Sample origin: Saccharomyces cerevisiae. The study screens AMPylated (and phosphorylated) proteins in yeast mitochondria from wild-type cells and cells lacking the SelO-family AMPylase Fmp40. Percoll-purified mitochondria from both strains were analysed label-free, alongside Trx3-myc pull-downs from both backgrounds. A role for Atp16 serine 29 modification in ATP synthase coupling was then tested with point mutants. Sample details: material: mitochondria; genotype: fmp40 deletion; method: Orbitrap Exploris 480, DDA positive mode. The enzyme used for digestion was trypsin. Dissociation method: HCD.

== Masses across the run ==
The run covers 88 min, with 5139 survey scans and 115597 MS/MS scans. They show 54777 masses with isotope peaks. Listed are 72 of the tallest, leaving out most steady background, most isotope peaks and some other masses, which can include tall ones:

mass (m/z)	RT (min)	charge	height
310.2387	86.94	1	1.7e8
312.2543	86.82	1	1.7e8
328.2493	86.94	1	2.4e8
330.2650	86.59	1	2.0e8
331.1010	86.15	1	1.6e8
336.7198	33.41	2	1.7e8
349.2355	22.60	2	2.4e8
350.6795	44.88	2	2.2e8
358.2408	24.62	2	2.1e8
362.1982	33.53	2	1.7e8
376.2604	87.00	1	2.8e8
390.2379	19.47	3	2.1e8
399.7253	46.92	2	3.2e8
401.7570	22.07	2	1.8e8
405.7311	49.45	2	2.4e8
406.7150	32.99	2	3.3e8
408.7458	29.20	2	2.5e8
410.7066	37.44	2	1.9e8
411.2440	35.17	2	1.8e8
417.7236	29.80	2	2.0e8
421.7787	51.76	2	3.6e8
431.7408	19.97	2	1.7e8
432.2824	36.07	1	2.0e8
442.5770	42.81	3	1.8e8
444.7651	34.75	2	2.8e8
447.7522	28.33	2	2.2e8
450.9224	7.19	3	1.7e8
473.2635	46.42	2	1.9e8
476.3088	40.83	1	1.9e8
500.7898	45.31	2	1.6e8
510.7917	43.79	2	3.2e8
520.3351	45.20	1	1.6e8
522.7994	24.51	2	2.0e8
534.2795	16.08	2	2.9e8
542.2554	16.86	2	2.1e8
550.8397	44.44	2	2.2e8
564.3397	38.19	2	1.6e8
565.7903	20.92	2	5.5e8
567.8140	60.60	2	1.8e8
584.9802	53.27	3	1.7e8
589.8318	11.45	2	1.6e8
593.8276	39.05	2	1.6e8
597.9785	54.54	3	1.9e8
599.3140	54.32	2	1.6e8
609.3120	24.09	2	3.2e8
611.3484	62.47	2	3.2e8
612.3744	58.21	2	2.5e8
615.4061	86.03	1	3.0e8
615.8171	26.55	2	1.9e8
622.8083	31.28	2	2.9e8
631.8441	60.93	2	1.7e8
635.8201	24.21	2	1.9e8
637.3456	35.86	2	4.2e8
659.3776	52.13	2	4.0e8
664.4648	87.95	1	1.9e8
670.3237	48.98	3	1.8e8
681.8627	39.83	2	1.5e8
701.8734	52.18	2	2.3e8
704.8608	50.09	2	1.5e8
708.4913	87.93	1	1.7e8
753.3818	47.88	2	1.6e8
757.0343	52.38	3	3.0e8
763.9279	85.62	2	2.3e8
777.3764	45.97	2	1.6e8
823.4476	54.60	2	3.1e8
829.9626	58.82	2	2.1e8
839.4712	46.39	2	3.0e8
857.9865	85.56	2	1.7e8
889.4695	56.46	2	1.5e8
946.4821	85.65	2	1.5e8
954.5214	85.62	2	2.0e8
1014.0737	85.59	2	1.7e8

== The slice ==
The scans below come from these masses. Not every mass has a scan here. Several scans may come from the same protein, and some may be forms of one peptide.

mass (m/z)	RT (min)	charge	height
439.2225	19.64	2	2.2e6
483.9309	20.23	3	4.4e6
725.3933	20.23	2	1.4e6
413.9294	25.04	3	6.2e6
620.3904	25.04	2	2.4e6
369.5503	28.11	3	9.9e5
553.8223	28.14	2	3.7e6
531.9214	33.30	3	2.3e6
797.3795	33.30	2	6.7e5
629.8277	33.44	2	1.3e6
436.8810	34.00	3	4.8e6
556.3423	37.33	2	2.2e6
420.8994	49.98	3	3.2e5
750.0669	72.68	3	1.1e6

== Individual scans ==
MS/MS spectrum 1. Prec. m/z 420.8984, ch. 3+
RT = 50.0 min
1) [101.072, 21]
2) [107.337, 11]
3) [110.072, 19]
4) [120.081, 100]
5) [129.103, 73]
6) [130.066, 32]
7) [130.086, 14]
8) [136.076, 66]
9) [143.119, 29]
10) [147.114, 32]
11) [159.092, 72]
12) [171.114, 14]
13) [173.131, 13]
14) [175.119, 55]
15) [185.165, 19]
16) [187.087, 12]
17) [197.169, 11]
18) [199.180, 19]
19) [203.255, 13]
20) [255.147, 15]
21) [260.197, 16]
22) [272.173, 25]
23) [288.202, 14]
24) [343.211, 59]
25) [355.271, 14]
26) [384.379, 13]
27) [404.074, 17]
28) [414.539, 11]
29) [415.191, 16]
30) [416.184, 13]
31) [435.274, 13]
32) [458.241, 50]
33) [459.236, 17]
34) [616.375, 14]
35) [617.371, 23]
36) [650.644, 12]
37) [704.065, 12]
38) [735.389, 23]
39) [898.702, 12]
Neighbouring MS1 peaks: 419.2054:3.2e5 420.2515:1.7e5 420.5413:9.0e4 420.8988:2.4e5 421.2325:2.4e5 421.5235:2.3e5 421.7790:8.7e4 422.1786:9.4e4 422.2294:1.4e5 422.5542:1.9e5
Candidate peptides: {"KIIFDWDAPR": "very high, 99%"}
Protein: Mitochondrial 2-methylisocitrate lyase ICL2 (ICL2, Q12031)
Peak labels: [(120.081, "imm F"), (159.092, "imm W"), (175.119, "y1"), (255.147, "y2-NH3"), (272.173, "y2"), (343.211, "y3"), (355.271, "b3"), (458.241, "y4"), (617.371, "b5")]

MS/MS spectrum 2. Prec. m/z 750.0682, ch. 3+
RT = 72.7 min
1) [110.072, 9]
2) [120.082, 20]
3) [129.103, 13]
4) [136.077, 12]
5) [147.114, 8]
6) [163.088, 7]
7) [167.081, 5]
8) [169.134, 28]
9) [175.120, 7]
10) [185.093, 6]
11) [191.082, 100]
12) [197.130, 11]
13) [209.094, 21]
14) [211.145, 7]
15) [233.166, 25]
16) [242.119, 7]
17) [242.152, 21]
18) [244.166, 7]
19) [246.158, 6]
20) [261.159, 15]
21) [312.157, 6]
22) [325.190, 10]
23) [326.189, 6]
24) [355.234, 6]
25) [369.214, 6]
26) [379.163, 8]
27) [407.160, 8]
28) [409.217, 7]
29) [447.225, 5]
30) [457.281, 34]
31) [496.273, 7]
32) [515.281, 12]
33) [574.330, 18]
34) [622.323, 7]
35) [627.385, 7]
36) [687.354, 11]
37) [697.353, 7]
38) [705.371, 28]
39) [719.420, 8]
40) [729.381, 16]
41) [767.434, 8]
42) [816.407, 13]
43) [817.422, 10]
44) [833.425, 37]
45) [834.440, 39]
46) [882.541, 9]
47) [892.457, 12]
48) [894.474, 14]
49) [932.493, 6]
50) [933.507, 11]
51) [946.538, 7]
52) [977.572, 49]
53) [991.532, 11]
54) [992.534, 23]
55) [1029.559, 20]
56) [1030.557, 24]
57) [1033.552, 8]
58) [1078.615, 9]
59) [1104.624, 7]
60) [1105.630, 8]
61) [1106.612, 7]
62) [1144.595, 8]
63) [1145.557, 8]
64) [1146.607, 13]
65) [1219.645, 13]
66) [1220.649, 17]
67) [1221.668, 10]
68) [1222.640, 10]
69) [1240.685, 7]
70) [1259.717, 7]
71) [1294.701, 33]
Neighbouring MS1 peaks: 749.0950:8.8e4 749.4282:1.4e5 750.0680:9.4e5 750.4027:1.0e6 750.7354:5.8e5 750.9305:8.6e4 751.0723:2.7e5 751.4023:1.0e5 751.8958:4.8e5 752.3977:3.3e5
Candidate peptides: {"N[Deamidated]GTPLHTLGVIDPVQMSQLAR": "high, 95%"}
Protein: Mitochondrial 2-methylisocitrate lyase ICL2 (ICL2, Q12031)
Peak labels: [(110.072, "imm H"), (175.120, "y1"), (246.158, "y2"), (312.157, "internal-DPV"), (325.190, "internal-PVQ"), (369.214, "internal-GTPL"), (409.217, "b8-H2O++"), (496.273, "b10++"), (515.281, "y9++"), (574.330, "y5"), (687.354, "y6-H2O"), (705.371, "y6"), (816.407, "y7-NH3"), (817.422, "b8-H2O"), (833.425, "y7"), (892.457, "b9"), (932.493, "y8"), (991.532, "b10"), (1029.559, "y9"), (1030.557, "y9 isotope"), (1104.624, "b11"), (1105.630, "b11 isotope"), (1144.595, "y10"), (1219.645, "b12"), (1220.649, "b12 isotope")]

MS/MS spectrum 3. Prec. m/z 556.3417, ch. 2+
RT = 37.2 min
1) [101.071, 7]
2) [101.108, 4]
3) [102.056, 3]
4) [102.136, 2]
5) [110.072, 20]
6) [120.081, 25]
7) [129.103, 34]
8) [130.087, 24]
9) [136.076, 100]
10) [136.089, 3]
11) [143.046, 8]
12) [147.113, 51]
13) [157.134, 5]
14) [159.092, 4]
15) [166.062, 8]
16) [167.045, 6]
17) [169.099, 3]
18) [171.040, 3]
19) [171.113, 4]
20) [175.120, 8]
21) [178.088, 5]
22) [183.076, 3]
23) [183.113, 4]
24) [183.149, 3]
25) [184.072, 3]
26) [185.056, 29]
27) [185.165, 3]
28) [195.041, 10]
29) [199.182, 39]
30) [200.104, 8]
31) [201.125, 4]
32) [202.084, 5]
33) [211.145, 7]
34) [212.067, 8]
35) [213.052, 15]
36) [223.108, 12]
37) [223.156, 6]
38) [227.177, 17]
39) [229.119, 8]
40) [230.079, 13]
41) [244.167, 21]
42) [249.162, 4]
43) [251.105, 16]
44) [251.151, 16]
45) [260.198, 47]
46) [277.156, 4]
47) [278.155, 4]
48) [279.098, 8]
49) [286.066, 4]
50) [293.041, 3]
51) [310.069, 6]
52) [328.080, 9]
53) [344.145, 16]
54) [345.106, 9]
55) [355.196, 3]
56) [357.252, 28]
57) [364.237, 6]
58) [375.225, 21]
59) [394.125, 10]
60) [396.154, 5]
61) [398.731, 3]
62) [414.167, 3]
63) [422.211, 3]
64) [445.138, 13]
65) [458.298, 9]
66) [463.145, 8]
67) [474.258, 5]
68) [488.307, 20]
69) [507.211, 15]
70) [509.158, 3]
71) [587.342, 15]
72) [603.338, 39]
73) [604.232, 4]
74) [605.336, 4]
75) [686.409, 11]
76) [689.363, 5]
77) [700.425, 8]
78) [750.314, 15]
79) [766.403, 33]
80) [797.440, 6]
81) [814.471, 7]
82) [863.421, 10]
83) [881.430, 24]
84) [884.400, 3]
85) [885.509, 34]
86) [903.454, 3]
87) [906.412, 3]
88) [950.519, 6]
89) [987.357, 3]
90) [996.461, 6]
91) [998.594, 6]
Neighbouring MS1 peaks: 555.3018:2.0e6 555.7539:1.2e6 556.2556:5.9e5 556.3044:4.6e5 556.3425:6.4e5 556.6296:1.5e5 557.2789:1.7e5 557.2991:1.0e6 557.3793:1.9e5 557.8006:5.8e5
Candidate peptides: {"LLAQEVTPLK": "very high, 98%"}
Protein: Mitochondrial 2-methylisocitrate lyase ICL2 (ICL2, Q12031)
Peak labels: [(101.071, "imm Q"), (101.108, "imm K"), (102.056, "imm E"), (129.103, "y1-H2O"), (130.087, "y1-NH3"), (147.113, "y1"), (199.182, "a2"), (227.177, "b2"), (260.198, "y2"), (357.252, "y3"), (398.731, "y7-H2O++"), (458.298, "y4"), (686.409, "y6"), (797.440, "y7-NH3"), (814.471, "y7"), (885.509, "y8"), (998.594, "y9")]

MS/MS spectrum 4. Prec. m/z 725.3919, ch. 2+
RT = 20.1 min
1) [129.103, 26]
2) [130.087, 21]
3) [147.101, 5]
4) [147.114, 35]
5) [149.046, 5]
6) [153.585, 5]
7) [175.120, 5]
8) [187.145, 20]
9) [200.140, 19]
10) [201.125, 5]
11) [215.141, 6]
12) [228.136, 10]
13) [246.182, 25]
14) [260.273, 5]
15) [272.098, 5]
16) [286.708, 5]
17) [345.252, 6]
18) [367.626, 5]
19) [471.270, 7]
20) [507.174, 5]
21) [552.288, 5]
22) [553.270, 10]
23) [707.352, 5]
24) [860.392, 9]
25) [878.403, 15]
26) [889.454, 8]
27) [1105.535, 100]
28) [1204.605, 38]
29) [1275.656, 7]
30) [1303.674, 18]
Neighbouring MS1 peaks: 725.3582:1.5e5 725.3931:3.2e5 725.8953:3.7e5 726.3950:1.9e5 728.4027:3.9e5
Candidate peptides: {"NISRPYSATDVVK": "very high, 99%"}
Protein: Mitochondrial 2-methylisocitrate lyase ICL2 (ICL2, Q12031)
Peak labels: [(129.103, "y1-H2O"), (130.087, "y1-NH3"), (147.114, "y1"), (200.140, "a2"), (201.125, "internal-IS"), (228.136, "b2"), (246.182, "y2"), (345.252, "y3"), (471.270, "b4"), (553.270, "b10++"), (889.454, "b8"), (1105.535, "b10"), (1204.605, "b11"), (1303.674, "b12")]

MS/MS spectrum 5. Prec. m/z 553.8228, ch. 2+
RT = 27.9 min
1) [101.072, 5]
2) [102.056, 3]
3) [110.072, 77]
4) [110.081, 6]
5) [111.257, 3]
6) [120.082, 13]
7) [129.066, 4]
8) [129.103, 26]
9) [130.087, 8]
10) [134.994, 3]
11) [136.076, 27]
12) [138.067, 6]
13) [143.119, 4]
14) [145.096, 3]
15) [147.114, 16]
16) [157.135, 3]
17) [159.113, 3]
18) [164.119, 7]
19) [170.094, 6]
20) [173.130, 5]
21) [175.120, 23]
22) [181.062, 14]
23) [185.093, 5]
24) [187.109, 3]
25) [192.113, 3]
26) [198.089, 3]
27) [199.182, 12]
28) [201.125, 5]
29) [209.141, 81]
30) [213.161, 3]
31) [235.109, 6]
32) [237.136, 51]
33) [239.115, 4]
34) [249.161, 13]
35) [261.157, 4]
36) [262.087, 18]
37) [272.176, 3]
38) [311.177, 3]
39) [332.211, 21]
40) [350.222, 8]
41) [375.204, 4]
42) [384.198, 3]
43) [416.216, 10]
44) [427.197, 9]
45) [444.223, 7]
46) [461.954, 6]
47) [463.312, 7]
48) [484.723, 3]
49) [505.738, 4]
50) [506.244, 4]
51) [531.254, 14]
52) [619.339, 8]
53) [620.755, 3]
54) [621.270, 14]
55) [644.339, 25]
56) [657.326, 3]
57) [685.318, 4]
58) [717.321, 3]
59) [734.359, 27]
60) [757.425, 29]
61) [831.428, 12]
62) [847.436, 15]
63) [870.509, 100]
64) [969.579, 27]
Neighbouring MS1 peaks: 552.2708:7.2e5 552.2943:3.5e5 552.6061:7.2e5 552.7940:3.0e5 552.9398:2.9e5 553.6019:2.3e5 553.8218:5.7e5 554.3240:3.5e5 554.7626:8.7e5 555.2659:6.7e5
Candidate peptides: {"HVLLLSPGDR": "very high, 99%"}
Protein: Altered inheritance of mitochondria protein 32 (AIM32, Q04689)
Peak labels: [(110.072, "imm H"), (173.130, "internal-LS-CO"), (175.120, "y1"), (185.093, "internal-SP"), (201.125, "internal-LS"), (209.141, "a2"), (213.161, "internal-VL"), (237.136, "b2"), (350.222, "b3"), (427.197, "y4-NH3"), (444.223, "y4"), (531.254, "y5"), (644.339, "y6"), (757.425, "y7"), (870.509, "y8"), (969.579, "y9")]
Another precursor seems to contribute: NM[Oxidation]LLDMNNK, 2+, precursor 554.76. Ions: y1 147.114, y2 261.157, b2 262.087, y3 375.204, y4 506.244, y5 621.270, y6 734.359, y7 847.436

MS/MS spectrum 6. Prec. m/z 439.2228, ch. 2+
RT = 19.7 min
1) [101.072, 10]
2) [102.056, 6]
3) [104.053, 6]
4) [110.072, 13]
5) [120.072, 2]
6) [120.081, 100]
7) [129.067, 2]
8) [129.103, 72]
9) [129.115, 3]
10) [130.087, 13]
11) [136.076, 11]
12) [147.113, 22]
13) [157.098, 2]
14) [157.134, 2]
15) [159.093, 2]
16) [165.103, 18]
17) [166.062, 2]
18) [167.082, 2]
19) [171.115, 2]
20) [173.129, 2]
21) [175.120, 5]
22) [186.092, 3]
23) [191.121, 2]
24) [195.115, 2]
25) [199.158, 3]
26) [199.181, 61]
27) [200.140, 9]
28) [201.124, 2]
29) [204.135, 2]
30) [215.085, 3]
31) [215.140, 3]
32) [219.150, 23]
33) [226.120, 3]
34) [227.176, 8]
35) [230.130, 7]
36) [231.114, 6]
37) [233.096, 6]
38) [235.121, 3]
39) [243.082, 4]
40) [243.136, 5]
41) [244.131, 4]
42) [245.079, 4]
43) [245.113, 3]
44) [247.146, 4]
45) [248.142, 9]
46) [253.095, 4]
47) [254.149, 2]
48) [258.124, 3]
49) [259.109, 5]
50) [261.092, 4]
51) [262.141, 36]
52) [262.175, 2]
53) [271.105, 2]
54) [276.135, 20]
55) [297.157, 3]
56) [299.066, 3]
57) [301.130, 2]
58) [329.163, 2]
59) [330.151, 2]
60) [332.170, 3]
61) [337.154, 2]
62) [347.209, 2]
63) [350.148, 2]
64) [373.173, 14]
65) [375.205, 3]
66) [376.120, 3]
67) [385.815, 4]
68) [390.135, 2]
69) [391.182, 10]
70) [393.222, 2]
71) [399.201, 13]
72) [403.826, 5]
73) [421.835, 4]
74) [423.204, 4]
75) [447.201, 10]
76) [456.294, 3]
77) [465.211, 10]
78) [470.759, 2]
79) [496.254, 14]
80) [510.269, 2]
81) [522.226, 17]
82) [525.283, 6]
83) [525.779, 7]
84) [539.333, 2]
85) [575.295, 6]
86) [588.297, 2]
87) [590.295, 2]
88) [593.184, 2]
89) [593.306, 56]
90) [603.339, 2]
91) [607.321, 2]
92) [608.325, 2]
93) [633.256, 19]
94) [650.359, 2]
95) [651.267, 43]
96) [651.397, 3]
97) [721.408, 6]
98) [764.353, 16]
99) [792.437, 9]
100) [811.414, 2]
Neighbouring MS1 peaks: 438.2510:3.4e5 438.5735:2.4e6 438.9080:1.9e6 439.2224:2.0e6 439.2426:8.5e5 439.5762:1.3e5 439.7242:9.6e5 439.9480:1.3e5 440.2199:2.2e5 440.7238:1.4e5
Candidate peptides: {"LIEMEDK": "very high, 99%"}
Protein: Mitochondrial 2-methylisocitrate lyase ICL2 (ICL2, Q12031)
Peak labels: [(102.056, "imm E"), (104.053, "imm M"), (129.103, "y1-H2O"), (130.087, "y1-NH3"), (147.113, "y1"), (199.181, "a2"), (227.176, "b2"), (244.131, "y2-H2O"), (245.113, "y2-NH3"), (262.141, "y2"), (373.173, "y3-H2O"), (376.120, "internal-MED"), (390.135, "internal-EME"), (391.182, "y3"), (522.226, "y4"), (633.256, "y5-H2O"), (651.267, "y5"), (764.353, "y6")]

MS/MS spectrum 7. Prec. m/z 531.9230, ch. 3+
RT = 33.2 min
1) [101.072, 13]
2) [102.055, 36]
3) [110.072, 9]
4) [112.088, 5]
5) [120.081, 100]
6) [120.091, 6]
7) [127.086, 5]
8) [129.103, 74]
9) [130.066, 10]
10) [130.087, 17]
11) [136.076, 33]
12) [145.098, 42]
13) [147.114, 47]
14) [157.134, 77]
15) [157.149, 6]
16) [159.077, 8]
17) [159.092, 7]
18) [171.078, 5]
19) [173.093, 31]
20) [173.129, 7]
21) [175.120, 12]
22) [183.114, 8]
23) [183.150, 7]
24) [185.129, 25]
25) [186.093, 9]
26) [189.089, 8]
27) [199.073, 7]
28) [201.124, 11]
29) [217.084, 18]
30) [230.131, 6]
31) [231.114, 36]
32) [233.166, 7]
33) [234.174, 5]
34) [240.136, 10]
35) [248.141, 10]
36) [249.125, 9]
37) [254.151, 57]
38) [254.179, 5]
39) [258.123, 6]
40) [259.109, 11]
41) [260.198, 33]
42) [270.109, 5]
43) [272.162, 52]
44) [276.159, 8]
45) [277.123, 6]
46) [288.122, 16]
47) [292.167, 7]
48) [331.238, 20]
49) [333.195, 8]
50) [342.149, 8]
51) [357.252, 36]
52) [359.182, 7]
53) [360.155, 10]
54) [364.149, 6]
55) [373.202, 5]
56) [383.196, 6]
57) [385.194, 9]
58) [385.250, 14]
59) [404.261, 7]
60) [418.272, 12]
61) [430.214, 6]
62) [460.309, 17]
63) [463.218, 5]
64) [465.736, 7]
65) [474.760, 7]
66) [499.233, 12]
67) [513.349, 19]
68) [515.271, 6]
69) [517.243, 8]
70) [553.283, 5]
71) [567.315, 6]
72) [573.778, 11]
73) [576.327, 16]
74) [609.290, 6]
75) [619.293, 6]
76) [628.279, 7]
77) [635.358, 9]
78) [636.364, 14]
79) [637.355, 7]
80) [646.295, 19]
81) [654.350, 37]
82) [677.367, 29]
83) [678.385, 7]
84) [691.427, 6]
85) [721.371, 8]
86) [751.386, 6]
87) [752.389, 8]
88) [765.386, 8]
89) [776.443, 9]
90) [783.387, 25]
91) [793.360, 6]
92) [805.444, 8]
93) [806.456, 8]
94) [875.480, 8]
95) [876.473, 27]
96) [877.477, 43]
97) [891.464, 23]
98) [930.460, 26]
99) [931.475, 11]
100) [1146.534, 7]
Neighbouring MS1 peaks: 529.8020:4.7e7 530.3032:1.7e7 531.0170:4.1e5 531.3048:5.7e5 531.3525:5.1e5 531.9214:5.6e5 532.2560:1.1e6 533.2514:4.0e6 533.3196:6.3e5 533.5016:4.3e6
Candidate peptides: {"QFTASEFESYKEK": "very high, 99%"}
Protein: Mitochondrial 2-methylisocitrate lyase ICL2 (ICL2, Q12031)
Peak labels: [(101.072, "a1"), (102.055, "imm E"), (120.081, "imm F"), (129.103, "y1-H2O"), (130.066, "y2-NH3++"), (130.087, "y1-NH3"), (136.076, "imm Y"), (147.114, "y1"), (248.141, "a2"), (258.123, "b2-H2O"), (259.109, "b2-NH3"), (270.109, "internal-ASE-H2O"), (276.159, "y2"), (288.122, "internal-ASE"), (360.155, "b3-NH3"), (364.149, "internal-SEF"), (383.196, "y6-H2O++"), (430.214, "b4-H2O"), (465.736, "y7++"), (517.243, "b5-H2O"), (567.315, "y4"), (573.778, "y9++"), (609.290, "y10++"), (646.295, "b6-H2O"), (654.350, "y5"), (765.386, "y6-H2O"), (783.387, "y6"), (793.360, "b7-H2O"), (930.460, "y7"), (1146.534, "y9")]

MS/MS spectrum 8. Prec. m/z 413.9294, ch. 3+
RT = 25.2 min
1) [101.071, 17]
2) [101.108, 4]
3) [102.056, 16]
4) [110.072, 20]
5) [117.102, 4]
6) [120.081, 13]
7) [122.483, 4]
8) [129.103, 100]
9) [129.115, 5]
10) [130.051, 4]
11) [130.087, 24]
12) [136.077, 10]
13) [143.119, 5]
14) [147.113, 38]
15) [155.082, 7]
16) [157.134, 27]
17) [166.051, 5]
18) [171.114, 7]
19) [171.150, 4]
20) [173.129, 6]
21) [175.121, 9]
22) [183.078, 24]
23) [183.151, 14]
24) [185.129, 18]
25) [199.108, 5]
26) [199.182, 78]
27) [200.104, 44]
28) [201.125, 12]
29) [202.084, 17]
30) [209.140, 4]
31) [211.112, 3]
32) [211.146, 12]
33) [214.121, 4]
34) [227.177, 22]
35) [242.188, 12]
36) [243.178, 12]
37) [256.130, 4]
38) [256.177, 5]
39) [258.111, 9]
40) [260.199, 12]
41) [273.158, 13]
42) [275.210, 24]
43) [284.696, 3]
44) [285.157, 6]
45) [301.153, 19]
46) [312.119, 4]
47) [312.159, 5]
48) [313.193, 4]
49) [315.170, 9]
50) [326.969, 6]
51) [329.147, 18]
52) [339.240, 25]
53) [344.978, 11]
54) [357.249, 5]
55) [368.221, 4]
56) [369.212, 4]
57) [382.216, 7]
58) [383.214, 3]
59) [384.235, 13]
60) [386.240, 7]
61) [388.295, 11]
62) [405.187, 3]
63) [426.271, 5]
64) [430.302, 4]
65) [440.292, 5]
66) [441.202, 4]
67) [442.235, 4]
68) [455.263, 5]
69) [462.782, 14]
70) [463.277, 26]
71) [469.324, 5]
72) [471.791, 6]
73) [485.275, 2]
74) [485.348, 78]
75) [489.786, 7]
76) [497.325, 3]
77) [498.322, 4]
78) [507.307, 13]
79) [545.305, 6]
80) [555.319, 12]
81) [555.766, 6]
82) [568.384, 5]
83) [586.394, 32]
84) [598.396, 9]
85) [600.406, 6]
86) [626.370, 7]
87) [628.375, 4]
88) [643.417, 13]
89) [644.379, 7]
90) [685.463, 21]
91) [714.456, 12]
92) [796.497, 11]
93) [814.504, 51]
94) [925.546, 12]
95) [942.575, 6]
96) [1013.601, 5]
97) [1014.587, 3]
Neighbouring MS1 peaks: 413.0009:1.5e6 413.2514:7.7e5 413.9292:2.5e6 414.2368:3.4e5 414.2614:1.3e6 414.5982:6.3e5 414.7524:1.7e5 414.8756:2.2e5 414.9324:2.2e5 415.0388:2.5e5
Against scan 3, the neutral mass is about 128.10 Da heavier. Shared peaks include that scan's b2 and y1. Shifted by that mass: that scan's y2 to 388.295 (y3 here), y3 to 485.348 (y4 here), y4 to 586.394 (y5 here), y6 to 814.504 (y7 here), y7 to 942.575 (y8 here).
Candidate peptides: {"LLAQEVTPLKK": "very high, 99%"}
Protein: Mitochondrial 2-methylisocitrate lyase ICL2 (ICL2, Q12031)
Peak labels: [(101.071, "imm Q"), (101.108, "imm K"), (102.056, "imm E"), (129.103, "y1-H2O"), (130.087, "y1-NH3"), (147.113, "y1"), (157.134, "internal-LA-CO"), (171.114, "internal-TP-CO"), (173.129, "internal-VT-CO"), (183.151, "internal-PL-CO"), (185.129, "internal-LA"), (199.108, "internal-TP"), (199.182, "a2"), (200.104, "internal-AQ"), (201.125, "internal-VT"), (211.146, "internal-PL"), (227.177, "b2"), (242.188, "internal-LK"), (243.178, "y4++"), (258.111, "internal-QE"), (275.210, "y2"), (284.696, "y5-H2O++"), (329.147, "internal-AQE"), (339.240, "internal-PLK"), (388.295, "y3"), (426.271, "b4"), (440.292, "internal-TPLK"), (442.235, "internal-LAQE"), (462.782, "y8-H2O++"), (463.277, "y8-NH3++"), (471.791, "y8++"), (485.348, "y4"), (507.307, "y9++"), (555.319, "b5"), (568.384, "y5-H2O"), (586.394, "y5"), (685.463, "y6"), (796.497, "y7-H2O"), (814.504, "y7"), (925.546, "y8-NH3"), (942.575, "y8"), (1013.601, "y9")]

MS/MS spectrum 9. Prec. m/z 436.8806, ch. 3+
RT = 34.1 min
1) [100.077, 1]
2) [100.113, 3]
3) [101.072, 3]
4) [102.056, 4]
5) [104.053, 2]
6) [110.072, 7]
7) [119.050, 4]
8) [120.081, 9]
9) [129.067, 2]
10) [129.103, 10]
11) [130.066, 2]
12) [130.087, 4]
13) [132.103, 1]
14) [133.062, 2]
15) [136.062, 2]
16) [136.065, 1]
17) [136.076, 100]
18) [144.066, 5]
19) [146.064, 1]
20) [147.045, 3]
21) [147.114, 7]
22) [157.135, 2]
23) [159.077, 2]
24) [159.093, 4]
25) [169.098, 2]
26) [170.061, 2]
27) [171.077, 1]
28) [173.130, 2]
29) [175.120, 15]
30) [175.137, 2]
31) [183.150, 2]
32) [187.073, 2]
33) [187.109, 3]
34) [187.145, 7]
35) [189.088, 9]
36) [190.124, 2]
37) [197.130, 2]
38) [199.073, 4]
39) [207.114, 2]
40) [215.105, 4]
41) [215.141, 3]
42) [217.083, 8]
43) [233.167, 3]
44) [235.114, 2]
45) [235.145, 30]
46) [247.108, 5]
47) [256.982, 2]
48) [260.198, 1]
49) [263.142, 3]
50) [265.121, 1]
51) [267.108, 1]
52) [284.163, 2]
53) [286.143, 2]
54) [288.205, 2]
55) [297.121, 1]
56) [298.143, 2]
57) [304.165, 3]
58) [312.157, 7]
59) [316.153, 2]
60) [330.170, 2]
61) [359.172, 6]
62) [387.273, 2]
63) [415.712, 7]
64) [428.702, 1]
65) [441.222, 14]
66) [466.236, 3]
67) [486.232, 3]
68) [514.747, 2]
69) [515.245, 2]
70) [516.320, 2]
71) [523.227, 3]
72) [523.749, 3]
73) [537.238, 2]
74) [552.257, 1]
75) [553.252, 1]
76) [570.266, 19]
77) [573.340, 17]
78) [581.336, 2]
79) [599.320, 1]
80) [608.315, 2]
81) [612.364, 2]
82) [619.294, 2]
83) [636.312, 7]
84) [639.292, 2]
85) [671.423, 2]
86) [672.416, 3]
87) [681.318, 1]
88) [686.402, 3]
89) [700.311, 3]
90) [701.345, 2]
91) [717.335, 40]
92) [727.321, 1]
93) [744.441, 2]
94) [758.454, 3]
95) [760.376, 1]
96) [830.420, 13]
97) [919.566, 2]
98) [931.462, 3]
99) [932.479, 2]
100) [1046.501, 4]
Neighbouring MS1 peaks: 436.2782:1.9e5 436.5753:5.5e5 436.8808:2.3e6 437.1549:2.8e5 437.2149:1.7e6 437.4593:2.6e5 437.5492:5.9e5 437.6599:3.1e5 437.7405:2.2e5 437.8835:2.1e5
Candidate peptides: {"YVDTLFEHER": "very high, 99%"}
Protein: Mitochondrial fission 1 protein (FIS1, P40515)
Peak labels: [(102.056, "imm E"), (110.072, "imm H"), (120.081, "imm F"), (136.076, "imm Y"), (175.120, "y1"), (187.109, "internal-VD-CO"), (187.145, "internal-TL-CO"), (189.088, "internal-DT-CO"), (197.130, "internal-TL-H2O"), (199.073, "internal-DT-H2O"), (215.105, "internal-VD"), (215.141, "internal-TL"), (217.083, "internal-DT"), (235.145, "a2"), (263.142, "b2"), (267.108, "internal-EH"), (298.143, "internal-VDT-H2O"), (304.165, "y2"), (312.157, "internal-DTL-H2O"), (316.153, "internal-VDT"), (330.170, "internal-DTL"), (359.172, "y5++"), (415.712, "y6++"), (441.222, "y3"), (466.236, "y7++"), (514.747, "y8-H2O++"), (515.245, "y8-NH3++"), (523.749, "y8++"), (552.257, "y4-H2O"), (570.266, "y4"), (700.311, "y5-NH3"), (717.335, "y5"), (830.420, "y6"), (931.462, "y7"), (1046.501, "y8")]

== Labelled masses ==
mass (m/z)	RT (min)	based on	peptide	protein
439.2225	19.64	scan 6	LIEMEDK	ICL2
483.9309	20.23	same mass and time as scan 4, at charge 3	NISRPYSATDVVK	ICL2
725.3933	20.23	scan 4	NISRPYSATDVVK	ICL2
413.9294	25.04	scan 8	LLAQEVTPLKK	ICL2
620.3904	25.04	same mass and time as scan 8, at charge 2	LLAQEVTPLKK	ICL2
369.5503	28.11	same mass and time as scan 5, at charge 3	HVLLLSPGDR	AIM32
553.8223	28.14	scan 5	HVLLLSPGDR	AIM32
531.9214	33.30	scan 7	QFTASEFESYKEK	ICL2
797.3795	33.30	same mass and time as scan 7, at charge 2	QFTASEFESYKEK	ICL2
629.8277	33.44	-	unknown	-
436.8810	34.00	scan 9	YVDTLFEHER	FIS1
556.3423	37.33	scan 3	LLAQEVTPLK	ICL2
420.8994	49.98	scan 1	KIIFDWDAPR	ICL2
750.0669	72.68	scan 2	N[Deamidated]GTPLHTLGVIDPVQMSQLAR	ICL2

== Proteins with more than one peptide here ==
- Scans 1, 2, 3, 4, 6, 7 and 8: 7 peptides of Mitochondrial 2-methylisocitrate lyase ICL2 (ICL2, Q12031). These scans cover residues 61-73, 104-124, 311-317, 347-359 and 380-399 of its 575 residues.